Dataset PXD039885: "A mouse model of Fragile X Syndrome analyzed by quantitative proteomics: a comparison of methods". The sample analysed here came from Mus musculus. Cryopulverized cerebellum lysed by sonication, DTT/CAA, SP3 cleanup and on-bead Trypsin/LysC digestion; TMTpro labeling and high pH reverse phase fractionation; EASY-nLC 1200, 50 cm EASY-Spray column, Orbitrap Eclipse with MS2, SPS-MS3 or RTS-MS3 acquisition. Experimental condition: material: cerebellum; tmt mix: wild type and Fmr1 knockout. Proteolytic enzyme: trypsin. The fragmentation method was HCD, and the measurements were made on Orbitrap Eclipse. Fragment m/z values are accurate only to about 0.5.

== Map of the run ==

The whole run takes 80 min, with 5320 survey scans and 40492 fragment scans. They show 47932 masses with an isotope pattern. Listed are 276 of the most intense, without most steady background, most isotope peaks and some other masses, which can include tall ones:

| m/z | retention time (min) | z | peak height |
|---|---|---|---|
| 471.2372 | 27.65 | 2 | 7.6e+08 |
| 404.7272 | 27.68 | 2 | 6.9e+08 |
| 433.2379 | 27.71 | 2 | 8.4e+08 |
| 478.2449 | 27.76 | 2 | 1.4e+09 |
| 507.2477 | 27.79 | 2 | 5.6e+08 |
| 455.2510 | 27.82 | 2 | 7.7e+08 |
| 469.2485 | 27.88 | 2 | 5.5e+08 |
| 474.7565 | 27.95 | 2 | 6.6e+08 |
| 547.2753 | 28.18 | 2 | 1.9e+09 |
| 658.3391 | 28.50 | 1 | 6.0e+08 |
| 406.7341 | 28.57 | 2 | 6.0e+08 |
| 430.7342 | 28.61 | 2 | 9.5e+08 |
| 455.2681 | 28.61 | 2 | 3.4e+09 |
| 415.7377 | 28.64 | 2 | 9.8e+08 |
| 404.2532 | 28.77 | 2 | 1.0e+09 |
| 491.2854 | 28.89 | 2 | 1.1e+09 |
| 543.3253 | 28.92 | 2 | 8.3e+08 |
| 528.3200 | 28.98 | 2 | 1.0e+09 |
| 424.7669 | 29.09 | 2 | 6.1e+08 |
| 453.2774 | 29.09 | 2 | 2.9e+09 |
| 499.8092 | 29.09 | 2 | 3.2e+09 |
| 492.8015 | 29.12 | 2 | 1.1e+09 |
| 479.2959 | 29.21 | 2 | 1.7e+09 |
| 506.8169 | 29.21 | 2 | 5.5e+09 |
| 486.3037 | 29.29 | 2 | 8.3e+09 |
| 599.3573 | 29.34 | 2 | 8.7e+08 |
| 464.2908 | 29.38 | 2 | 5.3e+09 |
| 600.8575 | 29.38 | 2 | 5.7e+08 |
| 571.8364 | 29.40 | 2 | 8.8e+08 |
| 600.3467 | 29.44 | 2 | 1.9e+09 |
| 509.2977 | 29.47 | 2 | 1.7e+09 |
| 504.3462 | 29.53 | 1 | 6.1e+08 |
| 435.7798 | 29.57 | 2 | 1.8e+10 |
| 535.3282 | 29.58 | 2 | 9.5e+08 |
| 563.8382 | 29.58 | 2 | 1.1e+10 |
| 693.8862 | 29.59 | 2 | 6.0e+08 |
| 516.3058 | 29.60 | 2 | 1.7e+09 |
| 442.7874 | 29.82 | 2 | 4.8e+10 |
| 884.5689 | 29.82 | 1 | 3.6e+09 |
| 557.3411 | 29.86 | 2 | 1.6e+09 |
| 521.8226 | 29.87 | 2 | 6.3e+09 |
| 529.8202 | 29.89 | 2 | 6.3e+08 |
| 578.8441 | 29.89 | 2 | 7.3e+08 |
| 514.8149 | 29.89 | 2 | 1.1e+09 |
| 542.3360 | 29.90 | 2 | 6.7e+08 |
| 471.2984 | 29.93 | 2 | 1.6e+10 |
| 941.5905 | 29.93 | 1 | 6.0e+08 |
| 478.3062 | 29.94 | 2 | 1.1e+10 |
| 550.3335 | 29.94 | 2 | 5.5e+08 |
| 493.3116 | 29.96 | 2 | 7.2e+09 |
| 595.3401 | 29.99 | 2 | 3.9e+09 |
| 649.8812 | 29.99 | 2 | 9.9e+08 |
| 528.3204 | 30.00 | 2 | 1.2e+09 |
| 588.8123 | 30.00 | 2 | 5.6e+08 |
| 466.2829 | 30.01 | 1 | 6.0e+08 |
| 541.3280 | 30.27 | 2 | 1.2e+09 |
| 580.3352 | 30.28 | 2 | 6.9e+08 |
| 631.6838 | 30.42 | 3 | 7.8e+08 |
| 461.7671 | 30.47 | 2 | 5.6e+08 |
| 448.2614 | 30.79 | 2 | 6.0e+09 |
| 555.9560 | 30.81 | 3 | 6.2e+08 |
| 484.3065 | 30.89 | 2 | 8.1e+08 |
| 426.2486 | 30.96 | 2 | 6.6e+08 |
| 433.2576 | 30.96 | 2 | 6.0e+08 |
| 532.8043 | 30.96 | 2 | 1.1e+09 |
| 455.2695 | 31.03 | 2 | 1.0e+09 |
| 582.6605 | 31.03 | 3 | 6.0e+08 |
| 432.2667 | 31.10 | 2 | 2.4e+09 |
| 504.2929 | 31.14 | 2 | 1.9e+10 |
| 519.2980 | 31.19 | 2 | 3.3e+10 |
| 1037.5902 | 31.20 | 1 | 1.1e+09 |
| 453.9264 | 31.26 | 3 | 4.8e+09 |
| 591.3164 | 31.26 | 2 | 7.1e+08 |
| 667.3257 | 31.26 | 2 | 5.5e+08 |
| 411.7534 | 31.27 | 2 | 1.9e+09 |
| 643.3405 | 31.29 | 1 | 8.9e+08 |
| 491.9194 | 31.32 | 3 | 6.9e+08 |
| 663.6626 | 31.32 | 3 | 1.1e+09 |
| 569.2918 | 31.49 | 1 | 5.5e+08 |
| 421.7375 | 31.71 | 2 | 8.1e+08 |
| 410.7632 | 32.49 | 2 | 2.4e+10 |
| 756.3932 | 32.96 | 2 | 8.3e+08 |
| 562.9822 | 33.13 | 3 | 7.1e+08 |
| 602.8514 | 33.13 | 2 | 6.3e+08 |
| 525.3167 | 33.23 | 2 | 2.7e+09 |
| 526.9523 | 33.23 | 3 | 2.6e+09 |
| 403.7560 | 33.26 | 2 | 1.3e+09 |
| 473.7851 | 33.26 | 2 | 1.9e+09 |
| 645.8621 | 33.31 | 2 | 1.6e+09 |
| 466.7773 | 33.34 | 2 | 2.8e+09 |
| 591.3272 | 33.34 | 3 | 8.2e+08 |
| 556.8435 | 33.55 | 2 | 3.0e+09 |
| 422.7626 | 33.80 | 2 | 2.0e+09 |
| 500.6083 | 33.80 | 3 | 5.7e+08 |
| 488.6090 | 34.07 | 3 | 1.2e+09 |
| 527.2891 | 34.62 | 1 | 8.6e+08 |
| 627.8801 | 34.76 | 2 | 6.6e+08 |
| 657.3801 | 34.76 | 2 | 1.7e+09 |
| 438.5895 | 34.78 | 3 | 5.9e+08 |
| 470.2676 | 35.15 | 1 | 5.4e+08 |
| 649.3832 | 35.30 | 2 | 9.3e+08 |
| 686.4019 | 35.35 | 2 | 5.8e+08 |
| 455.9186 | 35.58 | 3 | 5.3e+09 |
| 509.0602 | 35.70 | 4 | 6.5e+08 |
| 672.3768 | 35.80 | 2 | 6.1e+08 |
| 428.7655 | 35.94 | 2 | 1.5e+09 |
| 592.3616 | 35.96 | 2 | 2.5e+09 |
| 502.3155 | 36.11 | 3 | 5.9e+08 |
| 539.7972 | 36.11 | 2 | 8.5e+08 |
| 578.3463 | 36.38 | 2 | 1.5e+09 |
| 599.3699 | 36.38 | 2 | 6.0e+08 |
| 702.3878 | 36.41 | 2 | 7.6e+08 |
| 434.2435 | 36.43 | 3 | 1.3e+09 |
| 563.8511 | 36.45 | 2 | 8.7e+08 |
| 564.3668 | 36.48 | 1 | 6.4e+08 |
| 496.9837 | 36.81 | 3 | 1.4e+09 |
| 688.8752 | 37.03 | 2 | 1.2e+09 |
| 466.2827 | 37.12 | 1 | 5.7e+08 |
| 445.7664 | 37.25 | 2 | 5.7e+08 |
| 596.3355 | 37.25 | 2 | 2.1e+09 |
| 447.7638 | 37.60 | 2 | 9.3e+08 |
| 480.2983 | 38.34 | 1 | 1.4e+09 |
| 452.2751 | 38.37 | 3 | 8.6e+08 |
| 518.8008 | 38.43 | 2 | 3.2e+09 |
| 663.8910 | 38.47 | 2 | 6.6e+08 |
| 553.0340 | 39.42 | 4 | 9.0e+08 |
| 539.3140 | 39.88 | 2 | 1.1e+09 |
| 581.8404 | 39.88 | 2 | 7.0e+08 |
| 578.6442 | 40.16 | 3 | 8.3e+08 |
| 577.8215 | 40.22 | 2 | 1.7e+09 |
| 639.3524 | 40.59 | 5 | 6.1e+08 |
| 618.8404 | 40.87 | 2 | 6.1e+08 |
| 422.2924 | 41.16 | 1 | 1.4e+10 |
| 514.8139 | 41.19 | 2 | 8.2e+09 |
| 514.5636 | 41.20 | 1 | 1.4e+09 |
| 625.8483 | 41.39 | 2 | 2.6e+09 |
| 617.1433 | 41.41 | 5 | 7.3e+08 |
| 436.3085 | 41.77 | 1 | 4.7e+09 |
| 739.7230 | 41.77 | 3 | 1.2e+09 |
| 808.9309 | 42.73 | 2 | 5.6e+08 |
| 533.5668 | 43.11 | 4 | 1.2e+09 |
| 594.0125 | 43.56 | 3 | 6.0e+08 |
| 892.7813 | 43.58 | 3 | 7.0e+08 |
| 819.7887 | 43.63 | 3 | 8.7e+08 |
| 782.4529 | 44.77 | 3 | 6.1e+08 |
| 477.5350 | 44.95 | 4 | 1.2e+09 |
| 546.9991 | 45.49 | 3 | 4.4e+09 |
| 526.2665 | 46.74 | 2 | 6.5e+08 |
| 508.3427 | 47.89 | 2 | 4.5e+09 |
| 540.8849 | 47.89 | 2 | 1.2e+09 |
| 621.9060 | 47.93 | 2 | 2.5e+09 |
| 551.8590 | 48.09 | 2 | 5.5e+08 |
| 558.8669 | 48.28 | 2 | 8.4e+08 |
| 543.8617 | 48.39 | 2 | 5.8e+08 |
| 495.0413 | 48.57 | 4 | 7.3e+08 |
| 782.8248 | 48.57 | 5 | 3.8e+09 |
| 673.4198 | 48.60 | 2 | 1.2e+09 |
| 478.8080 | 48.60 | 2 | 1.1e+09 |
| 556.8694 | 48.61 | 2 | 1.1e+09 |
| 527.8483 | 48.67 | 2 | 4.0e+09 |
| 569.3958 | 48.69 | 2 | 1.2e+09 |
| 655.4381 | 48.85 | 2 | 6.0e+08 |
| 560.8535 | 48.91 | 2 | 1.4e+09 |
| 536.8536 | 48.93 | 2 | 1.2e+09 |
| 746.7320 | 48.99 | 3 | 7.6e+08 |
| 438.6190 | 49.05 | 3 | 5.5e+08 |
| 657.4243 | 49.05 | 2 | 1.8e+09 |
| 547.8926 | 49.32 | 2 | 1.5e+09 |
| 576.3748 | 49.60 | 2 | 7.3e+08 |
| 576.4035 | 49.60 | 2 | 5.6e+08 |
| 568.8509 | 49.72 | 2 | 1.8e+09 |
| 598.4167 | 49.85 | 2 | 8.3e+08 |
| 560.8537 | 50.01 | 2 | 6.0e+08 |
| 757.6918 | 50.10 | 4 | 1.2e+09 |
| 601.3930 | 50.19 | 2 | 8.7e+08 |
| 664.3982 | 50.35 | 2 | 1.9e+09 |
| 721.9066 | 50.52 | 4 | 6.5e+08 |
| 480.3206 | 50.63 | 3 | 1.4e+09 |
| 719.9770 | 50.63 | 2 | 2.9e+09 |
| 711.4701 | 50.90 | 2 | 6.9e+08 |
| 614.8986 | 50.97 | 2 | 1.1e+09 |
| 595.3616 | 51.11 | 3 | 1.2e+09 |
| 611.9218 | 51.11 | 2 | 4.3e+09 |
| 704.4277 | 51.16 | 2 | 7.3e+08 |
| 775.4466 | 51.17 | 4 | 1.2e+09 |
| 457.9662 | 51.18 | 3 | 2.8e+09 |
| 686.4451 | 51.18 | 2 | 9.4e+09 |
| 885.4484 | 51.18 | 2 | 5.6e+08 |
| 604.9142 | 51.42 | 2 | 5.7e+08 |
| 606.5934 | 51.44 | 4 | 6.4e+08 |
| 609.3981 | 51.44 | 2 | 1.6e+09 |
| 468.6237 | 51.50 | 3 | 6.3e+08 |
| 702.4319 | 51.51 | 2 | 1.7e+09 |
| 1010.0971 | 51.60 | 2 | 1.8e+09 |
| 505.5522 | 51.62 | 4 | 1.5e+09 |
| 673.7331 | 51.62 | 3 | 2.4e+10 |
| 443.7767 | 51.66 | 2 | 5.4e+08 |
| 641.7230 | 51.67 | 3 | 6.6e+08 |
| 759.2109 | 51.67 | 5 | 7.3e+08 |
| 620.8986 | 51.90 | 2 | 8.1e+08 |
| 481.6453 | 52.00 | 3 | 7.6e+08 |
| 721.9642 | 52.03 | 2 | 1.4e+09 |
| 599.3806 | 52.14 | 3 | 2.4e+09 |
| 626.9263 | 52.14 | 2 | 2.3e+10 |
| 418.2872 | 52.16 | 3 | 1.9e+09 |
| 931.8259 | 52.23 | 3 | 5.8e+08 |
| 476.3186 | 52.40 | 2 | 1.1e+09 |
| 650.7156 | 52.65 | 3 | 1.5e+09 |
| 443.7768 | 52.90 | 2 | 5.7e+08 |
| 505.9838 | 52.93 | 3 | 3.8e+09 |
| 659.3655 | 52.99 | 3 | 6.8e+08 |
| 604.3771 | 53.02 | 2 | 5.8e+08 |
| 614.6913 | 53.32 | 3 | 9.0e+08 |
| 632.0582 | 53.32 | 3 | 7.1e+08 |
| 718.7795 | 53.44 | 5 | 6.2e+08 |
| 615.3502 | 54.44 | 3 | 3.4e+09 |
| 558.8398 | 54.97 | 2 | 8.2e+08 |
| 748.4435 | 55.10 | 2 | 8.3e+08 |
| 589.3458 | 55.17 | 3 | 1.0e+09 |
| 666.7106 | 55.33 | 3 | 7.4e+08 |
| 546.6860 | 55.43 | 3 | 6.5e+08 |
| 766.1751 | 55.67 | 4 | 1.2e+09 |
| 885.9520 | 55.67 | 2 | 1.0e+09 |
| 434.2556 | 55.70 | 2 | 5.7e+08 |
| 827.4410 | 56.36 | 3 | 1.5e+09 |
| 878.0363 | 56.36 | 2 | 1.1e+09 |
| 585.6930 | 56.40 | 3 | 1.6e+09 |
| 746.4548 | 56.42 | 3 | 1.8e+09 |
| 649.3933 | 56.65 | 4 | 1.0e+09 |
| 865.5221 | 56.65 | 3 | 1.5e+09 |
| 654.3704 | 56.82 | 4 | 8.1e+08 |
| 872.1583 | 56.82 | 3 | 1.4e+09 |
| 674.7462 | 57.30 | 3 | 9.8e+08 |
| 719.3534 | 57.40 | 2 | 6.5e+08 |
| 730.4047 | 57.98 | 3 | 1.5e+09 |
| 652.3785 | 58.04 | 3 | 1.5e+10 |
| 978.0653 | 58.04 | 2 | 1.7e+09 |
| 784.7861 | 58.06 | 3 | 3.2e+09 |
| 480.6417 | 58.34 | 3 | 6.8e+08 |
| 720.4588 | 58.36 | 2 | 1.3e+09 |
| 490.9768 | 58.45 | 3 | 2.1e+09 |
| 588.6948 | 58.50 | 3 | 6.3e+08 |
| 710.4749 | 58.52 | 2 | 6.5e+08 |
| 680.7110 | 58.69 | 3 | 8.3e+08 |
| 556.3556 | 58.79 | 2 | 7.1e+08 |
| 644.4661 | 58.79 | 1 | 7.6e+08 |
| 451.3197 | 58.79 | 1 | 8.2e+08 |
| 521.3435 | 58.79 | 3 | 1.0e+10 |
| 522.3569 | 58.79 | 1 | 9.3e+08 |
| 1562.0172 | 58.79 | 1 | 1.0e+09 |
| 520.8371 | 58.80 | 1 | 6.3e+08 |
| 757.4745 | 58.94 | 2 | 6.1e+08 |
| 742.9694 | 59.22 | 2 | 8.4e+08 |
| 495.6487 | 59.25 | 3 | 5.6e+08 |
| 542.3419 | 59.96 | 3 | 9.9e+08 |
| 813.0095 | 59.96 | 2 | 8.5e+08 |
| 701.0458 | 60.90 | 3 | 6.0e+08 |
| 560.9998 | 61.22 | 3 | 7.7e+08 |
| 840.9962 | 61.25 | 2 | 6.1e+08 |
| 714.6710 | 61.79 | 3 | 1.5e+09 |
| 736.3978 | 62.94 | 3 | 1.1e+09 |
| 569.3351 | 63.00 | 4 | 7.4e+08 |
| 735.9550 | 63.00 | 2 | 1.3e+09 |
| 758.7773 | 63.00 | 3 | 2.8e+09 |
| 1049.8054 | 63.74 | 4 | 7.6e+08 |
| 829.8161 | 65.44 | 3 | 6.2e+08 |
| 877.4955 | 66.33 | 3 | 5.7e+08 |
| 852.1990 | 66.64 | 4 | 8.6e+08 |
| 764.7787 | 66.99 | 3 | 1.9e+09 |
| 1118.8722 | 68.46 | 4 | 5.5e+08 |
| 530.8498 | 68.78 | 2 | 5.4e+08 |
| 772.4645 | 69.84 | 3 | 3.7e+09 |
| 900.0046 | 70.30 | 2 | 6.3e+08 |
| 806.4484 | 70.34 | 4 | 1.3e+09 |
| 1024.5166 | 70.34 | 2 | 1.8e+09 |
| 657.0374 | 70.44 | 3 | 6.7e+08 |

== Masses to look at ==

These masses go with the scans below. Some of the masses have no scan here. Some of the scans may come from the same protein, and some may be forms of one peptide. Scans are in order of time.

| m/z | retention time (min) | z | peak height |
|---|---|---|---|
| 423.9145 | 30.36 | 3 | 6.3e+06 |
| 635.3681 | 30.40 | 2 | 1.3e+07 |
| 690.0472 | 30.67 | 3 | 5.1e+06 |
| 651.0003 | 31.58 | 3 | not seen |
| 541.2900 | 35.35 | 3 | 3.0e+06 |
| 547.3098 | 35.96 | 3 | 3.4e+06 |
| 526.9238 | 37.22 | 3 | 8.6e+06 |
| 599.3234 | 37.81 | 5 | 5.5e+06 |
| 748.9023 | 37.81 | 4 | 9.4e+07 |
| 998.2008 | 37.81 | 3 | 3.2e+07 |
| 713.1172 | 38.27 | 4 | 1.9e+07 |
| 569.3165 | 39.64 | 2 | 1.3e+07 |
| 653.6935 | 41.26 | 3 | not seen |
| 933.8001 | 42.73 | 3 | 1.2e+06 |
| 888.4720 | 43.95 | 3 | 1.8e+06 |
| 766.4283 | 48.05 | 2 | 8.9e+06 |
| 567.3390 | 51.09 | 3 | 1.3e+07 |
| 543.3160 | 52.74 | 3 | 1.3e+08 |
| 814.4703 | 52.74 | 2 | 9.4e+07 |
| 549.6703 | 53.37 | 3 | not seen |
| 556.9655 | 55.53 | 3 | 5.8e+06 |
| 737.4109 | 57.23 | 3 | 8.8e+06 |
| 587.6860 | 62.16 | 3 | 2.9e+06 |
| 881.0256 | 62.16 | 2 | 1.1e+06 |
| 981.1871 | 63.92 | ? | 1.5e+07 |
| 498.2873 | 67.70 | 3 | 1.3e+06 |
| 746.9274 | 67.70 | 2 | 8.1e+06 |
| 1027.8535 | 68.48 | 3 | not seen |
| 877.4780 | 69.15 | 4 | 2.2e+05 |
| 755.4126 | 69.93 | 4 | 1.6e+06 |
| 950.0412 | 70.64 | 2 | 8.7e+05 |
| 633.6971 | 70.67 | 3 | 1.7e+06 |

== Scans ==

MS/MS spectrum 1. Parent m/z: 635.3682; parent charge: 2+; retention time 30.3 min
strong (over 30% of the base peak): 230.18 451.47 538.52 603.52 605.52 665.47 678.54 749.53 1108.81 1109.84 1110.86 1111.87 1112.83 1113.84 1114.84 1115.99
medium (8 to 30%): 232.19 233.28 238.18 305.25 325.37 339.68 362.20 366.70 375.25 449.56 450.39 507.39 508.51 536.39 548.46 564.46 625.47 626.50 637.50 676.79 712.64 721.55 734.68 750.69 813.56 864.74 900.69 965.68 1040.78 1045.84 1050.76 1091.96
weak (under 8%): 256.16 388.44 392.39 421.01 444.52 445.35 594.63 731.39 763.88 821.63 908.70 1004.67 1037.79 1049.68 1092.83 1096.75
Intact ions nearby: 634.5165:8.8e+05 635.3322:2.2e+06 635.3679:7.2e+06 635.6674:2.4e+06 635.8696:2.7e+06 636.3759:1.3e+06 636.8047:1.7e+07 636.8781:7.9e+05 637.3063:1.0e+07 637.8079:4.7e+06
Best hit: [TMTpro]-GSSEPGK[TMTpro] [firm, 99%]
Source protein: Transcription factor Sp4 (Sp4, Q62445)
Explained peaks: b1 362.20; b2 449.56; y1 451.47; b3 536.39; y3 605.52; a4 637.50; b4 665.47; y4 734.68; y5 821.63; y6 908.70

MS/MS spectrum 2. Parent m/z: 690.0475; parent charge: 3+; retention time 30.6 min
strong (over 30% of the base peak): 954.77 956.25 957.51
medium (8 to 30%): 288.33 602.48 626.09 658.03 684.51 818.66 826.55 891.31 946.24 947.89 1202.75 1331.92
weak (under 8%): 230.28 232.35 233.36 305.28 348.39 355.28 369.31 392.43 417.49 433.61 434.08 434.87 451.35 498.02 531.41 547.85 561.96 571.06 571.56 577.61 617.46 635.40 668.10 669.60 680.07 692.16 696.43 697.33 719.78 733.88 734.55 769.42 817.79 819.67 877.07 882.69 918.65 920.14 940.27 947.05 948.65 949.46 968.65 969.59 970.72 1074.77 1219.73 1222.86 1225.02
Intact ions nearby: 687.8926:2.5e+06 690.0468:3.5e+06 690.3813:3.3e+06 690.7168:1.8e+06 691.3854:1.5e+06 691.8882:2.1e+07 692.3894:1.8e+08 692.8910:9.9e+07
Best hit: [TMTpro]-K[TMTpro]EQQQSEANELR [firm, 99%]
Source protein: G kinase-anchoring protein 1 (Gkap1, Q9JMB0)
Explained peaks: y2 288.33; y3 417.49; b2++ 434.08; b3++ 498.02; y4 531.41; y5 602.48; b5++ 626.09; b6++ 669.60; p-H2O+++ 684.51; y7 818.66; y7 iso1 819.67; b9++ 826.55; b10++ 891.31; b11++ 947.89; y9 1074.77; y10 1202.75; y11 1331.92

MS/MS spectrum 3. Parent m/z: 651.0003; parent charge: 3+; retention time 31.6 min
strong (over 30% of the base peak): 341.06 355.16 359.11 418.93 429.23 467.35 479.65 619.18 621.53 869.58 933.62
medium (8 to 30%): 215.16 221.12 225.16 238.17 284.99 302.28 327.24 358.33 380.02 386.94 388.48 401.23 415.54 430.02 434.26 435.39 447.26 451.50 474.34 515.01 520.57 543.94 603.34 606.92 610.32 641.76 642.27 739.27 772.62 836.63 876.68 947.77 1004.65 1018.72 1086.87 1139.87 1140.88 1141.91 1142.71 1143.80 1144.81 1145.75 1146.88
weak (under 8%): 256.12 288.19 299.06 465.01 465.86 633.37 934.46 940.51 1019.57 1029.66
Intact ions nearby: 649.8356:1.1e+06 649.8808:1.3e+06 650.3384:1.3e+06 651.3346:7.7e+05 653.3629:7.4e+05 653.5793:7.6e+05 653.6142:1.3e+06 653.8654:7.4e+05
Best hit: [TMTpro]-NTTPTGAAPPAGM[Oxidation]TSTR [firm, 99%]
Source protein: Microtubule-associated protein 4 (Map4, P27546)
Explained peaks: y8++ 418.93; y9++ 467.35; b2 520.57; b10++ 606.92; b3 621.53; b11-H2O++ 633.37; y7 739.27; y8 836.63; b6 876.68; y9 933.62; y9 iso1 934.46; b7 947.77; y10 1004.65; b8 1018.72; b8 iso1 1019.57

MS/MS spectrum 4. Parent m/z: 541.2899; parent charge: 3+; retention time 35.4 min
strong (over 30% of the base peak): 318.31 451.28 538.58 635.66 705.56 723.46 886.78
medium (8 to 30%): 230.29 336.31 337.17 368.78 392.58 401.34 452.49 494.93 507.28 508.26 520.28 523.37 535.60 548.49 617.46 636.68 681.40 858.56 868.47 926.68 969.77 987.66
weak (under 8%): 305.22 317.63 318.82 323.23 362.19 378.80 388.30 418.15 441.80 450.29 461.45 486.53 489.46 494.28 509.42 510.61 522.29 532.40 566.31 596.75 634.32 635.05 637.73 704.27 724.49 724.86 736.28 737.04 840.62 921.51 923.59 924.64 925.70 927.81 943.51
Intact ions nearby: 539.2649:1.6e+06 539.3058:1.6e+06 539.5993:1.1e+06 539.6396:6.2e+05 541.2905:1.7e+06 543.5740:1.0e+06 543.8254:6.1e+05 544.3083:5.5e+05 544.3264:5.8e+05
Best hit: [TMTpro]-SDESYTPSK[TMTpro] [firm, 99%]
Source protein: Anaphase-promoting complex subunit 10 (Anapc10, Q8K2H6)
Explained peaks: y3++ 318.31; y4++ 368.78; b1 392.58; y1 451.28; b2-H2O 489.46; b2 507.28; p-H2O+++ 535.60; y2 538.58; y3 635.66; y3 iso1 636.68; b4-H2O 705.56; b4 723.46; b4 iso1 724.49; b5 886.78; y6-NH3 or b6-H2O 969.77; b6 987.66

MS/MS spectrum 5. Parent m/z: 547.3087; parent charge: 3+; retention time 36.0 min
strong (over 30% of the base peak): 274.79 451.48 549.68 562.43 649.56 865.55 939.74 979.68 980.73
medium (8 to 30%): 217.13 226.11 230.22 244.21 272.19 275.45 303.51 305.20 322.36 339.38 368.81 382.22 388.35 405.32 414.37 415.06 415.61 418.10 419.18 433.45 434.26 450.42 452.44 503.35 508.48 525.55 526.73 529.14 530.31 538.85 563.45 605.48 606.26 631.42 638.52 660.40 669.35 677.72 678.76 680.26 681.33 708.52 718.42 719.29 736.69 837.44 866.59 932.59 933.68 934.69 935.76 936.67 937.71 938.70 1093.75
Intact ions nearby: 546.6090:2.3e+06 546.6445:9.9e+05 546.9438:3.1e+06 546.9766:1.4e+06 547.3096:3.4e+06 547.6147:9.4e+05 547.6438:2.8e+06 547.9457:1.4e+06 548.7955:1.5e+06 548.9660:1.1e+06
Best hit: [TMTpro]-QESSENLPK[TMTpro] [firm, 99%]
Source protein: Activating transcription factor 7-interacting protein 1 (Atf7ip, Q7TT18)
Explained peaks: y2++ 274.79; b4++ 368.81; y4++ 388.35; y1 451.48; y1 iso1 452.44; b2 562.43; b2 iso1 563.45; b3 649.56; b5 865.55; b5 iso1 866.59; b6 979.68; b6 iso1 980.73

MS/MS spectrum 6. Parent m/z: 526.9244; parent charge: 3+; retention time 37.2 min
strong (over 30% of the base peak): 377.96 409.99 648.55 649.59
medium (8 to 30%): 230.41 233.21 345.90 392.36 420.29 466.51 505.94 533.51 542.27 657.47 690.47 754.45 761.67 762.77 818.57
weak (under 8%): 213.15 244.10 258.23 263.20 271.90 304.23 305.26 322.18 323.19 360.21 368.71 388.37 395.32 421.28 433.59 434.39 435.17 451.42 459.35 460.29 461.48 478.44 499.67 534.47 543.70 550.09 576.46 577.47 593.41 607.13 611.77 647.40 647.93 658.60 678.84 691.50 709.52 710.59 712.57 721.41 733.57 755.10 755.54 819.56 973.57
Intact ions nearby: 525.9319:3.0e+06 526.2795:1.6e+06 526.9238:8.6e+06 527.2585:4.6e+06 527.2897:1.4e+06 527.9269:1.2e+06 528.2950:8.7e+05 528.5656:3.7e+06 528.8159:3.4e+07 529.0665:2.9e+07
Best hit: [TMTpro]-DLDLPDM[Oxidation]HM[Oxidation]R [firm, 98%]
Source protein: Polyhomeotic-like protein 2 (Phc2, Q9QWH1)
Explained peaks: y3++ 230.41; y2 322.18; a1 392.36; y6++ 409.99; b1 420.29; b1 iso1 421.28; y3 459.35; y7++ 466.51; b2 533.51; b2 iso1 534.47; b3 648.55; b3 iso1 649.59; y5 721.41; b4 761.67; b4 iso1 762.77; y6 818.57; y6 iso1 819.56; b6 973.57

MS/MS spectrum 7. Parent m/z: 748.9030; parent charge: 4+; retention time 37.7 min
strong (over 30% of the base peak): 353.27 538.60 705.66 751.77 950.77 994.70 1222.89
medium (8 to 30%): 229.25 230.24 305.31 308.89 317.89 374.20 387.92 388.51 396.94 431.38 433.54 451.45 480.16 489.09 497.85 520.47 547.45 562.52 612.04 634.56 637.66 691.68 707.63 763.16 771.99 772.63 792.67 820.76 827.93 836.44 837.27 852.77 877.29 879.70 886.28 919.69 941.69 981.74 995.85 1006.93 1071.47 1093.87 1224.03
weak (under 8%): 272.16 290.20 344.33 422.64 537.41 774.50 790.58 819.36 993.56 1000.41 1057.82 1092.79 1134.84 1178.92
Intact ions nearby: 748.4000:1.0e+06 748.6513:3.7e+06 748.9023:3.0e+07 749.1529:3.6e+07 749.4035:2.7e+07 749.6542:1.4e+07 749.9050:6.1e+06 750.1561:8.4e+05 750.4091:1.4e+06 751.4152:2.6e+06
Best hit: [TMTpro]-QSNASSDVEVEEK[TMTpro]ETNVSK[TMTpro] [firm, 99%]
Source protein: PC4 and SFRS1-interacting protein (Psip1, Q99JF8)
Explained peaks: b1 433.54; y1 451.45; b2 520.47; y2 538.60; b9++ 612.04; b3 634.56; y3 637.66; b4 705.66; y7++ 707.63; y4 751.77; b12++ 790.58; b5 792.67; y5 852.77; y10-H2O++ 877.29; b6 879.70; y10++ 886.28; y11++ 950.77; y6 981.74; b7 994.70; b7 iso1 995.85; y12++ 1000.41; b13++ 1006.93; y13++ 1057.82; b14++ 1071.47; b8 1093.87; b16++ 1178.92; b9 1222.89; b9 iso1 1224.03

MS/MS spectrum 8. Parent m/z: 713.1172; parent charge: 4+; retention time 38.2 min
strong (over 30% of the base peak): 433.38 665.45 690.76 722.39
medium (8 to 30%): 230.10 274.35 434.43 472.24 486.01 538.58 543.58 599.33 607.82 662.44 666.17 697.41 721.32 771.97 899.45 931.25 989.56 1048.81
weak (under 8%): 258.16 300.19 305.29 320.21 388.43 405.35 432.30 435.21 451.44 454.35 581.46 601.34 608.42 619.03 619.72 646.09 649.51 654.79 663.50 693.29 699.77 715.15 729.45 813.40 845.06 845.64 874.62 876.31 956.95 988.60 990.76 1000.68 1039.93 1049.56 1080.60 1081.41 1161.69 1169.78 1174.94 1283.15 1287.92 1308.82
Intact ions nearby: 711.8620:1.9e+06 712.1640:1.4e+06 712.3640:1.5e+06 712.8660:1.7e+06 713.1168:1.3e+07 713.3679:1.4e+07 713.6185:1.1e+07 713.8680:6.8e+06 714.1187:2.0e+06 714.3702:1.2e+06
Best hit: [TMTpro]-QPC[Carbamidomethyl]PSDGDM[Oxidation]VIDEDK[TMTpro]SK[TMTpro] [firm, 99%]
Source protein: PC4 and SFRS1-interacting protein (Psip1, Q99JF8)
Explained peaks: a1 405.35; b1 433.38; b1 iso1 434.43; y1 451.44; y3++ 486.01; y2 538.58; y4++ 543.58; b8++ 581.46; a3 662.44; y6++ 665.45; b3 690.76; y7++ 722.39; y9++ 845.06; b5 874.62; y11++ 931.25; y12++ 988.60; b6 989.56; y14++ 1080.60; b8 1161.69; b9 1308.82

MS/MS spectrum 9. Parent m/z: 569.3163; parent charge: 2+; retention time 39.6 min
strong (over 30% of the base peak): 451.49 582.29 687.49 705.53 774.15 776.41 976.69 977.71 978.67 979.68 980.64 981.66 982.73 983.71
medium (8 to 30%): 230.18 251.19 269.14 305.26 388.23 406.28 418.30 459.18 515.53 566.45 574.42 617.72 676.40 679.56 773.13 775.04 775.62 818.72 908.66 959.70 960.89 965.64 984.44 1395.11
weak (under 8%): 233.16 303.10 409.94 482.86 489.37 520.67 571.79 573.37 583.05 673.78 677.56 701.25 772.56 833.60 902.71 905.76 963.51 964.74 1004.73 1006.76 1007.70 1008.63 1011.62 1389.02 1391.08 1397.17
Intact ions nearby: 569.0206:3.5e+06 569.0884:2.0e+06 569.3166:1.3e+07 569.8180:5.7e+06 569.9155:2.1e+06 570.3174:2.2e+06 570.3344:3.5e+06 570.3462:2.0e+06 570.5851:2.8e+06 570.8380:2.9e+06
Best hit: unidentified

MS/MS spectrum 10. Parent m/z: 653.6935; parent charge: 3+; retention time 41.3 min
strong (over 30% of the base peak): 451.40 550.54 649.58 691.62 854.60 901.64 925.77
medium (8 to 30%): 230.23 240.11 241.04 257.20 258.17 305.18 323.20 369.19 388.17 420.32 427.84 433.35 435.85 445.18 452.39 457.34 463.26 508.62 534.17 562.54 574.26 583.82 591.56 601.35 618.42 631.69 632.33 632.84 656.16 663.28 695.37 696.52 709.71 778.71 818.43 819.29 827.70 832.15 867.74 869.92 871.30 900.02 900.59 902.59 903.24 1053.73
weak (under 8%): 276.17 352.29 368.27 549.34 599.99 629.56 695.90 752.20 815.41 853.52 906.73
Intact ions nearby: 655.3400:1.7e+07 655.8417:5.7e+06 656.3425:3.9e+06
Best hit: [TMTpro]-GAEEYAQQEVVK[TMTpro] [firm, 99%]
Source protein: 2',3'-cyclic-nucleotide 3'-phosphodiesterase (Cnp, P16330)
Explained peaks: y2++ 276.17; y1 451.40; y1 iso1 452.39; y2 550.54; b3 562.54; b8++ 591.56; y3 649.58; b9++ 656.16; b4 691.62; y4 778.71; b5 854.60; y5 906.73; b6 925.77; b7 1053.73

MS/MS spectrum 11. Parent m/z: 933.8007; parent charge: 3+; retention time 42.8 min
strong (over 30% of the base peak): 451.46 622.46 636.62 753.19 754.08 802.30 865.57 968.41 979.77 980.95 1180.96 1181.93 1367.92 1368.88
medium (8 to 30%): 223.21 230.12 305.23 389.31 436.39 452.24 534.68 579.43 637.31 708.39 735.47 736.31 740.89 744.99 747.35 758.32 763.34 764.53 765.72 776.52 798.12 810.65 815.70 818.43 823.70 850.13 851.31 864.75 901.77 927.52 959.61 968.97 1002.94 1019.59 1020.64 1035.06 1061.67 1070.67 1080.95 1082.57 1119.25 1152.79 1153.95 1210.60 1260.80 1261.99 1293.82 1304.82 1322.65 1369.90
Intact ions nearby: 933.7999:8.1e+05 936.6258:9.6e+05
Best hit: [TMTpro]-MGEIEDGDTDHITTDVQGQK[TMTpro] at M+2 [firm, 99%]
Source protein: Type II inositol 3,4-bisphosphate 4-phosphatase (Inpp4b, Q6P1Y8)
Explained peaks: b1 436.39; y1 451.46; y2 579.43; b3 622.46; y3 636.62; b4 735.47; b11++ 753.19; y4 764.53; b13-H2O++ 851.31; b5 864.75; p-H2O+++ 927.52; b15++ 968.41; b6 979.77; y8 1180.96; y19++ 1181.93; y9 1293.82; b10 1367.92

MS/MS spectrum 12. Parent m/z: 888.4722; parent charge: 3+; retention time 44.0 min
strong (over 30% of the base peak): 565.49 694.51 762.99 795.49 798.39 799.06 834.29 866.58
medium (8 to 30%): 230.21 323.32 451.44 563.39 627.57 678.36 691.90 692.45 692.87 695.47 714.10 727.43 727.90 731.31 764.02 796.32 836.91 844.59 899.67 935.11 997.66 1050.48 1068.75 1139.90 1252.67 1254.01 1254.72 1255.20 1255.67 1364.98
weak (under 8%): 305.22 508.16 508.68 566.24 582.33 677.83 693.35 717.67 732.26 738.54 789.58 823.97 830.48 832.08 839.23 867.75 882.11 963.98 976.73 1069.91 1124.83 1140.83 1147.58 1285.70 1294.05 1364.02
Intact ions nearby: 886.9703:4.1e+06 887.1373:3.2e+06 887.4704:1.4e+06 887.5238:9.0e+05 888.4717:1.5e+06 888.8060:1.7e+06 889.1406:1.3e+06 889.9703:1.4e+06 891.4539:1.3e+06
Best hit: [TMTpro]-K[TMTpro]EEEEEAAAAMATEGGK[TMTpro] [firm, 99%]
Source protein: Transcription factor Sp4 (Sp4, Q62445)
Explained peaks: y1 451.44; y3 565.49; b5++ 627.57; b6++ 691.90; y4 694.51; y4 iso1 695.47; b7++ 727.43; b8++ 762.99; b9-H2O++ 789.58; y5 795.49; y5 iso1 796.32; b9++ 798.39; b10++ 834.29; y6 866.58; y6 iso1 867.75; y15++ or b11++ 899.67; b12++ 935.11; y16++ 963.98; b13-H2O++ 976.73; y7 997.66; b14++ 1050.48; y8 1068.75; b4 1124.83

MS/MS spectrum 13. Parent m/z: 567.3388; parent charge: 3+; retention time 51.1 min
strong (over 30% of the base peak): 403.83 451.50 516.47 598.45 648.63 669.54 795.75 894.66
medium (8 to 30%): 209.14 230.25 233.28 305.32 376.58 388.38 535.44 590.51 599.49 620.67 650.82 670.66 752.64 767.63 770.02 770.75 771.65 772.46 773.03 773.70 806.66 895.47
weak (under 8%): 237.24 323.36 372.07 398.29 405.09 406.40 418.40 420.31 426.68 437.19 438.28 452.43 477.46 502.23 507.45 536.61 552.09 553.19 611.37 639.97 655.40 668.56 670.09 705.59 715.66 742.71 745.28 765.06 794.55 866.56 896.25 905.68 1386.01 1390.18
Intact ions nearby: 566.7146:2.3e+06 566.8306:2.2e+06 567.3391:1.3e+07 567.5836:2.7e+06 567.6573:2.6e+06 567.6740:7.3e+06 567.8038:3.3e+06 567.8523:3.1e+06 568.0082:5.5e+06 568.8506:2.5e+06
Best hit: [TMTpro]-TELFVHAFK[TMTpro] [firm, 99%]
Source protein: Type II inositol 3,4-bisphosphate 4-phosphatase (Inpp4b, Q6P1Y8)
Explained peaks: b4++ 398.29; y4++ 403.83; b1 406.40; y1 451.50; y1 iso1 452.43; b6++ 516.47; b2 535.44; b2 iso1 536.61; b7++ 552.09; y2 598.45; y2 iso1 599.49; a3 620.67; y3 669.54; a4 767.63; b4 795.75; y4 806.66; b5 894.66; b5 iso1 895.47; y5 905.68

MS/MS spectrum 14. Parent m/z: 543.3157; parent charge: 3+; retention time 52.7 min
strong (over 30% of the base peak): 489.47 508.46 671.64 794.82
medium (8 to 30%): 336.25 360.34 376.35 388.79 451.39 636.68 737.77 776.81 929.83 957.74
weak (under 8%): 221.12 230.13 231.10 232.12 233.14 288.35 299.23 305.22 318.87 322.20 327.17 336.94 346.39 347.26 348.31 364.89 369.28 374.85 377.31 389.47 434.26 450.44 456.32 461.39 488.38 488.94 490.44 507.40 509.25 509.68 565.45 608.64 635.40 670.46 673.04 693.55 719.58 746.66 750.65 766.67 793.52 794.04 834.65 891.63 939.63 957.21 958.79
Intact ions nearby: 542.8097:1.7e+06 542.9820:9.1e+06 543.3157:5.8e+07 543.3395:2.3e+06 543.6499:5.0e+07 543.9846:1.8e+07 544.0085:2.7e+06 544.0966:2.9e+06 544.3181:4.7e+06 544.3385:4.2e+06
Best hit: [TMTpro]-AIFTGYYGK[TMTpro] [firm, 99%]
Source protein: 2',3'-cyclic-nucleotide 3'-phosphodiesterase (Cnp, P16330)
Explained peaks: y3++ 336.25; a1 348.31; b4-H2O++ 360.34; b1 376.35; b1 iso1 377.31; b5-H2O++ 388.79; y1 451.39; a2 461.39; b2 489.47; y2 508.46; a3 608.64; b3 636.68; y3 671.64; b4 737.77; b5 794.82; y4 834.65; y5 891.63; b6 957.74; b6 iso1 958.79

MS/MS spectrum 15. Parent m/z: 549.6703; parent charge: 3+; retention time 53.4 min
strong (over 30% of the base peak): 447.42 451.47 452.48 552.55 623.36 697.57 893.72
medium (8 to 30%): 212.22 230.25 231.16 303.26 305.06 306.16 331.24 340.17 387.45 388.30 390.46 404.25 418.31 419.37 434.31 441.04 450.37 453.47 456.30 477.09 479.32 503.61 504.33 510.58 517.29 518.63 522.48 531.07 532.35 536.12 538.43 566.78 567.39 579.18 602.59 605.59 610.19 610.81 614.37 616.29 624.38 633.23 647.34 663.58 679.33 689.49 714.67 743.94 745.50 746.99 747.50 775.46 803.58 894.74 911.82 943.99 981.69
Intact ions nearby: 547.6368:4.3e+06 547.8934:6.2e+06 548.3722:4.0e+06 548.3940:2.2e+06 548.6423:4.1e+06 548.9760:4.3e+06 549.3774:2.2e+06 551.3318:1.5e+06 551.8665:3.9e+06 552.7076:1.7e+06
Best hit: [TMTpro]-FGTSLTLATK[TMTpro] [firm, 99%]
Source protein: Kinase (Itpkb, B2RXC2)
Explained peaks: b6-H2O++ 447.42; y1 451.47; y2 552.55; y3 623.36; y3 iso1 624.38; b4 697.57

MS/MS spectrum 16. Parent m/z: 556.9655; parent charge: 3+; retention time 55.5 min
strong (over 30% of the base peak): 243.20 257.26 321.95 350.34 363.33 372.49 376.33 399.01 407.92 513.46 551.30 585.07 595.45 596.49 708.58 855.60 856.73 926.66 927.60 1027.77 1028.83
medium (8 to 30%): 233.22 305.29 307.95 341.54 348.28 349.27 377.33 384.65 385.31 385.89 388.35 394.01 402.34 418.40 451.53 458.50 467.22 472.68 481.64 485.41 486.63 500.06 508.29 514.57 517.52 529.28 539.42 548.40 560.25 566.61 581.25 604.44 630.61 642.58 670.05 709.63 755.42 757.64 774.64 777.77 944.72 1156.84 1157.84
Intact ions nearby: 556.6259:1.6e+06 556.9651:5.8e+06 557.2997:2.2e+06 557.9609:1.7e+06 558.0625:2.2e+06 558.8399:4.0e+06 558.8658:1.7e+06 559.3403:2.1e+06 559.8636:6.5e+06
Best hit: [TMTpro]-AHETAFLSWFR [firm, 99%]
Source protein: Transmembrane protein 160 (Tmem160, Q9D938)
Explained peaks: b2++ 257.26; y2-NH3 305.29; b3++ 321.95; b4++ 372.49; b1 376.33; b1 iso1 377.33; b5-H2O++ 399.01; b5++ 407.92; b6++ 481.64; a2 485.41; y3 508.29; b2 513.46; p-H2O+++ 551.30; y4 595.45; y4 iso1 596.49; b3 642.58; y5 708.58; y5 iso1 709.63; y6 855.60; y7 926.66; y8 1027.77; y9 1156.84

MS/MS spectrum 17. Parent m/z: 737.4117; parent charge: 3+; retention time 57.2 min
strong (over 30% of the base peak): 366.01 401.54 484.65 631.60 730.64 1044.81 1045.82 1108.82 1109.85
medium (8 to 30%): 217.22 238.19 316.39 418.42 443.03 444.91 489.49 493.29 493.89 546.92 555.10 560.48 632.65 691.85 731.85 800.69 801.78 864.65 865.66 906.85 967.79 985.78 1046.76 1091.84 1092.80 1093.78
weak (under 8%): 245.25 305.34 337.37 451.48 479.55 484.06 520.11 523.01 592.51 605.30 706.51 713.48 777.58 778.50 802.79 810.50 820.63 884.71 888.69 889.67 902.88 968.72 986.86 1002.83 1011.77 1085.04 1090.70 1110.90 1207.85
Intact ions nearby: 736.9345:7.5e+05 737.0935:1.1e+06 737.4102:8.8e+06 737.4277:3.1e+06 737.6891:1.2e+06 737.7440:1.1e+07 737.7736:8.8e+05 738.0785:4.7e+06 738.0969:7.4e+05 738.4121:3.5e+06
Best hit: [TMTpro]-LAAAVATTVPFSATM[Oxidation]SPVR [firm, 99%]
Source protein: Oxysterol-binding protein-related protein 6 (Osbpl6, Q8BXR9)
Explained peaks: b4++ 316.39; b5++ 366.01; b6++ 401.54; b1 418.42; b2 489.49; y10++ 555.10; b3 560.48; y5 605.30; b4 631.60; b4 iso1 632.65; y6 706.51; b5 730.64; y7 777.58; b6 801.78; b6 iso1 802.79; y8 864.65; y8 iso1 865.66; b7-H2O 884.71; b7 902.88; b8-H2O 985.78; b8-H2O iso1 986.86; y9 1011.77; y10-H2O 1090.70; y10 1108.82; y10 iso1 1109.85; y11 1207.85

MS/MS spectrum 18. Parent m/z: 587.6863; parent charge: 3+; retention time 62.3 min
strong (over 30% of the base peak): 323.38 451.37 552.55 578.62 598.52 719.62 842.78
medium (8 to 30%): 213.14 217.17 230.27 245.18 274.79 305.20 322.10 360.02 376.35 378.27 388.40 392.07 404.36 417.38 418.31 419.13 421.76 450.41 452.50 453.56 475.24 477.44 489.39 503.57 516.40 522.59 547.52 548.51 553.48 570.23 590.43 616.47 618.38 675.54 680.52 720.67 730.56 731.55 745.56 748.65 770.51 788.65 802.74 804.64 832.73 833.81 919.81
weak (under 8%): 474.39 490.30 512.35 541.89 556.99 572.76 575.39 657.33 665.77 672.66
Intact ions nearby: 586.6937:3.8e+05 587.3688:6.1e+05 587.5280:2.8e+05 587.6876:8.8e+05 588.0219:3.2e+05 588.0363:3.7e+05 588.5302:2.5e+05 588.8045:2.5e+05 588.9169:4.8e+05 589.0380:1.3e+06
Best hit: [TMTpro]-ATLEISPFFK[TMTpro] [firm, 99%]
Source protein: Kinase (Itpkb, B2RXC2)
Explained peaks: b1 376.35; y1 451.37; y1 iso1 452.50; b2 477.44; b3 590.43; y2 598.52; b4 719.62; b4 iso1 720.67; y3 745.56; b5 832.73; y4 842.78; b6 919.81

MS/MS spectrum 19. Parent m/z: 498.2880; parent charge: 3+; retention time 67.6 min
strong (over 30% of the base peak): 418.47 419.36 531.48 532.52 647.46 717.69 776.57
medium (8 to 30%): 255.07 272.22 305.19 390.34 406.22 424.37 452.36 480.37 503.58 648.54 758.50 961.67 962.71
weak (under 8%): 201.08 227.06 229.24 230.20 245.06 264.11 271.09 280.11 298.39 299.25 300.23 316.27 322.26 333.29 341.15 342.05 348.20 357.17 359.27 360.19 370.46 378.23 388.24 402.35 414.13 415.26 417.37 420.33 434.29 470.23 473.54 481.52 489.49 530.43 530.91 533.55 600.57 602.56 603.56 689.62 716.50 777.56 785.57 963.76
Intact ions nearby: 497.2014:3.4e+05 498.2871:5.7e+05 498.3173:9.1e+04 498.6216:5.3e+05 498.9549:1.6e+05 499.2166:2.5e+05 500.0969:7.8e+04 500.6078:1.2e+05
Best hit: [TMTpro]-IIWEDIFPR [firm, 99%]
Source protein: Glycogen debranching enzyme (Agl, F8VPN4)
Explained peaks: y2 272.22; y3-NH3 402.35; b1 418.47; y3 419.36; y3 iso1 420.33; a2 503.58; b2 531.48; y5 647.46; y5 iso1 648.54; a3 689.62; b3 717.69; y6-H2O 758.50; y6 776.57; y6 iso1 777.56; b5 961.67; y7 962.71; y7 iso1 963.76

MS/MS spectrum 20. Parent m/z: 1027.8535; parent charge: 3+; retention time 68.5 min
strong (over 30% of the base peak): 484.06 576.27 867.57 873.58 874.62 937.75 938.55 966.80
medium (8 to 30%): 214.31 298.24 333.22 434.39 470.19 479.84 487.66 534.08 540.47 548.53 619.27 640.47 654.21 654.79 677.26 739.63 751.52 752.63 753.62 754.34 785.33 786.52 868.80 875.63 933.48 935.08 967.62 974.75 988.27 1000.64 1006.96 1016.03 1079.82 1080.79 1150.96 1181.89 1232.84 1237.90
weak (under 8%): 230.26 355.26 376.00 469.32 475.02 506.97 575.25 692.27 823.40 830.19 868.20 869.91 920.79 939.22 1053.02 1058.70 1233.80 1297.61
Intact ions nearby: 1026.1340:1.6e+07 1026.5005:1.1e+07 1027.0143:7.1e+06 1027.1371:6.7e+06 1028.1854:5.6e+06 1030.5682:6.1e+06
Best hit: [TMTpro]-TTFVNVIASGQFSEDMIPTVGFNM[Oxidation]R [firm, 99%]
Source protein: ADP-ribosylation factor-like protein 8B (Arl8b, Q9CQW2)
Explained peaks: y8++ 469.32; b6++ 484.06; b8++ 576.27; y5 640.47; y6 739.63; b4 753.62; y7-NH3 823.40; b5 867.57; y8 937.75; y17++ or b6 966.80; y19++ 1058.70; b7 1079.82; b7 iso1 1080.79; b8 1150.96; y10 1181.89; b9 1237.90

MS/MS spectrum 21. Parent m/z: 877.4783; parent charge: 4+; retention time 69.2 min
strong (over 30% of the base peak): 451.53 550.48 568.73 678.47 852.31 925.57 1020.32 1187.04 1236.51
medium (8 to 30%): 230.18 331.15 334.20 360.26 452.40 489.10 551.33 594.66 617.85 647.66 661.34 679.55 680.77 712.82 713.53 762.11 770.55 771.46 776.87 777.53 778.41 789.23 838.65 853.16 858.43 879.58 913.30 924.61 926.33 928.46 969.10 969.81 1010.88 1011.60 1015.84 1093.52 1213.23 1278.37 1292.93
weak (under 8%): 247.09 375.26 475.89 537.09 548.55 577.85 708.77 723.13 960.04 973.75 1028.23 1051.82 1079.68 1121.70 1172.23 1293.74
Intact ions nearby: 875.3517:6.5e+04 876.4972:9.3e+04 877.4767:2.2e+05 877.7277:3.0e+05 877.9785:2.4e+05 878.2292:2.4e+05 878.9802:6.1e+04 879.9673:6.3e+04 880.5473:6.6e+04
Best hit: [TMTpro]-TTEQDLK[TMTpro]DYFSTFGEVLM[Oxidation]VQVK[TMTpro] [firm, 99%]
Source protein: TAR DNA-binding protein 43 (Tardbp, Q921F2)
Explained peaks: y1 451.53; y1 iso1 452.40; y2 550.48; y2 iso1 551.33; y3 678.47; y3 iso1 679.55; b8++ 770.55; y4 777.53; b9++ 852.31; b5 879.58; y5 924.61; b10++ 925.57; b11-H2O++ 960.04; b11++ 969.10; b12-H2O++ 1010.88; b13++ 1093.52; b14++ 1121.70

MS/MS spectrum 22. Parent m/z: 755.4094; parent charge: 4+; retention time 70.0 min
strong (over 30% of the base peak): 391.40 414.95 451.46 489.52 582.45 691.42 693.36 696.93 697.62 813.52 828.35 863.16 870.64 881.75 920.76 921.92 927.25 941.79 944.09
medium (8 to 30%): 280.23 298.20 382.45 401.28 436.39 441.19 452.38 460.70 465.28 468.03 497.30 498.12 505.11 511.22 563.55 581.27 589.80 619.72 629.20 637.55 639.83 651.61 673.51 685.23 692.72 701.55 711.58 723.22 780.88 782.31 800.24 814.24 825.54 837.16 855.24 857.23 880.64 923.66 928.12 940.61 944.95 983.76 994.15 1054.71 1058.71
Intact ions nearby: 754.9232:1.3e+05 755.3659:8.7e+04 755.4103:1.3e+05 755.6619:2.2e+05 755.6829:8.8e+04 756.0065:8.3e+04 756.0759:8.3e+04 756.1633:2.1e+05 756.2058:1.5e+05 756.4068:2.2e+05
Best hit: [TMTpro]-LESGHLPSMQQLVQILDNEMK[TMTpro] [firm, 98%]
Source protein: Thioredoxin reductase-like selenoprotein T (Selenot, P62342)
Explained peaks: b5++ 414.95; y1 451.46; y1 iso1 452.38; b8++ 563.55; y2 582.45; b9++ 629.20; b4-H2O 673.51; b4 691.42; y9++ 697.62; y3 711.58; b12++ 813.52; y4 825.54; b5 828.35; b13++ 863.16; b6-H2O or y5-NH3 923.66; b14++ 927.25; y5 940.61; b6 941.79; b15++ 983.76

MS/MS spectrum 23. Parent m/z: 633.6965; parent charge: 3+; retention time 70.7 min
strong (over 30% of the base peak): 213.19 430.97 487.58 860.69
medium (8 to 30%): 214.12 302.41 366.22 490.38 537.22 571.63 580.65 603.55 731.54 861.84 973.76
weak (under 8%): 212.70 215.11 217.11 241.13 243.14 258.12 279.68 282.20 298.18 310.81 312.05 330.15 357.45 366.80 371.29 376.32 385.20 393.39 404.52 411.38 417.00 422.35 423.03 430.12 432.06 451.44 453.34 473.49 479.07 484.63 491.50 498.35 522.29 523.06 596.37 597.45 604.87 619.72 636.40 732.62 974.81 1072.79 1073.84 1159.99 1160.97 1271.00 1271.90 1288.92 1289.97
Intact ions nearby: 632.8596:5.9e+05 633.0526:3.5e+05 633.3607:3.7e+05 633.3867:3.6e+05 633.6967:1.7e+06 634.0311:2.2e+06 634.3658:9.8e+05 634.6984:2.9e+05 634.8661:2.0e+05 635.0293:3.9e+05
Best hit: [TMTpro]-ANLQELVSELVSVPP [firm, 99%]
Source protein: Solute carrier family 41 member 3 (Slc41a3, Q921R8)
Explained peaks: y2 213.19; b3++ 302.41; b4++ 366.22; b1 376.32; b5++ 430.97; b2-NH3 473.49; b6++ 487.58; b2 490.38; b2 iso1 491.50; y5 498.35; b7++ 537.22; b8-H2O++ 571.63; b8++ 580.65; b3 603.55; b4 731.54; b4 iso1 732.62; b5 860.69; b5 iso1 861.84; b6 973.76; b6 iso1 974.81; b7 1072.79; b7 iso1 1073.84; b9 1288.92; b9 iso1 1289.97

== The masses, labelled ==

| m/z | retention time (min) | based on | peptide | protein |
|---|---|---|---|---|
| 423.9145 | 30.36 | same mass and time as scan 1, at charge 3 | [TMTpro]-GSSEPGK[TMTpro] | Sp4 |
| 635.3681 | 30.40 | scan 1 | [TMTpro]-GSSEPGK[TMTpro] | Sp4 |
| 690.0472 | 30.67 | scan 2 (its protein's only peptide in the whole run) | [TMTpro]-K[TMTpro]EQQQSEANELR | Gkap1 (rests on one peptide) |
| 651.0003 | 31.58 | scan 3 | [TMTpro]-NTTPTGAAPPAGM[Oxidation]TSTR | Map4 |
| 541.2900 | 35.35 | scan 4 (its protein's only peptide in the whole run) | [TMTpro]-SDESYTPSK[TMTpro] | Anapc10 (rests on one peptide) |
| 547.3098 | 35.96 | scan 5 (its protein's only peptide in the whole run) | [TMTpro]-QESSENLPK[TMTpro] | Atf7ip (rests on one peptide) |
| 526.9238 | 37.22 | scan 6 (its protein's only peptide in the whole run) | [TMTpro]-DLDLPDM[Oxidation]HM[Oxidation]R | Phc2 (rests on one peptide) |
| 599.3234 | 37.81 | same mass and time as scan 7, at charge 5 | [TMTpro]-QSNASSDVEVEEK[TMTpro]ETNVSK[TMTpro] | Psip1 |
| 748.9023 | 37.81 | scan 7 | [TMTpro]-QSNASSDVEVEEK[TMTpro]ETNVSK[TMTpro] | Psip1 |
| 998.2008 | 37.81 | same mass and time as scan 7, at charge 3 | [TMTpro]-QSNASSDVEVEEK[TMTpro]ETNVSK[TMTpro] | Psip1 |
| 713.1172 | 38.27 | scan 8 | [TMTpro]-QPC[Carbamidomethyl]PSDGDM[Oxidation]VIDEDK[TMTpro]SK[TMTpro] | Psip1 |
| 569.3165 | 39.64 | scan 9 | unknown | - |
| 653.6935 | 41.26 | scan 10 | [TMTpro]-GAEEYAQQEVVK[TMTpro] | Cnp |
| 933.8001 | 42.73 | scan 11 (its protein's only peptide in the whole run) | [TMTpro]-MGEIEDGDTDHITTDVQGQK[TMTpro] at M+2 | Inpp4b (rests on one peptide) |
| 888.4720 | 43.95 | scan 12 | [TMTpro]-K[TMTpro]EEEEEAAAAMATEGGK[TMTpro] | Sp4 |
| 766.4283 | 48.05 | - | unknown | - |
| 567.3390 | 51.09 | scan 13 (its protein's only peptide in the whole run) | [TMTpro]-TELFVHAFK[TMTpro] | Inpp4b (rests on one peptide) |
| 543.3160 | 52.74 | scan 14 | [TMTpro]-AIFTGYYGK[TMTpro] | Cnp |
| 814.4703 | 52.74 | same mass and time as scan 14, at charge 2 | [TMTpro]-AIFTGYYGK[TMTpro] | Cnp |
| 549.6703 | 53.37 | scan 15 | [TMTpro]-FGTSLTLATK[TMTpro] | Itpkb |
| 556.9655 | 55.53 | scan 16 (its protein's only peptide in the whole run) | [TMTpro]-AHETAFLSWFR | Tmem160 (rests on one peptide) |
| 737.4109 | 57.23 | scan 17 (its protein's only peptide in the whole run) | [TMTpro]-LAAAVATTVPFSATM[Oxidation]SPVR | Osbpl6 (rests on one peptide) |
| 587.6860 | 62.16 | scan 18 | [TMTpro]-ATLEISPFFK[TMTpro] | Itpkb |
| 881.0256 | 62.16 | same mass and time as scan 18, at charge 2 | [TMTpro]-ATLEISPFFK[TMTpro] | Itpkb |
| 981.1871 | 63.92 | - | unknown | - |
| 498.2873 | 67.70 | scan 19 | [TMTpro]-IIWEDIFPR | Agl |
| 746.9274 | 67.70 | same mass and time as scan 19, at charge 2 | [TMTpro]-IIWEDIFPR | Agl |
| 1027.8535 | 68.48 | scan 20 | [TMTpro]-TTFVNVIASGQFSEDMIPTVGFNM[Oxidation]R | Arl8b |
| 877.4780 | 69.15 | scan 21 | [TMTpro]-TTEQDLK[TMTpro]DYFSTFGEVLM[Oxidation]VQVK[TMTpro] | Tardbp |
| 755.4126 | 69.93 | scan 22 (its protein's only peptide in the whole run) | [TMTpro]-LESGHLPSMQQLVQILDNEMK[TMTpro] | Selenot (rests on one peptide) |
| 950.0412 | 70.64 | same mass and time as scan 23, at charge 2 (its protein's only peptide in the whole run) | [TMTpro]-ANLQELVSELVSVPP | Slc41a3 (rests on one peptide) |
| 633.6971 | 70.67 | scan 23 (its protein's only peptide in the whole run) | [TMTpro]-ANLQELVSELVSVPP | Slc41a3 (rests on one peptide) |

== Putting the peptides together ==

- Scans 1 and 12: 2 peptides of Transcription factor Sp4 (Sp4, Q62445). These scans cover residues 6-22 and 635-641 of its 782 residues.
- Scans 7 and 8: 2 peptides of PC4 and SFRS1-interacting protein (Psip1, Q99JF8). These scans cover residues 101-119 and 201-217 of its 528 residues.
- Scans 10 and 14: 2 peptides of 2',3'-cyclic-nucleotide 3'-phosphodiesterase (Cnp, P16330). These scans cover residues 263-274 and 391-399 of its 420 residues.
- Scans 11 and 13: 2 peptides of Type II inositol 3,4-bisphosphate 4-phosphatase (Inpp4b, Q6P1Y8). These scans cover residues 169-188 and 437-445 of its 924 residues.
- Scans 15 and 18: 2 peptides of Kinase (Itpkb, B2RXC2). These scans cover residues 291-300 and 859-868 of its 942 residues.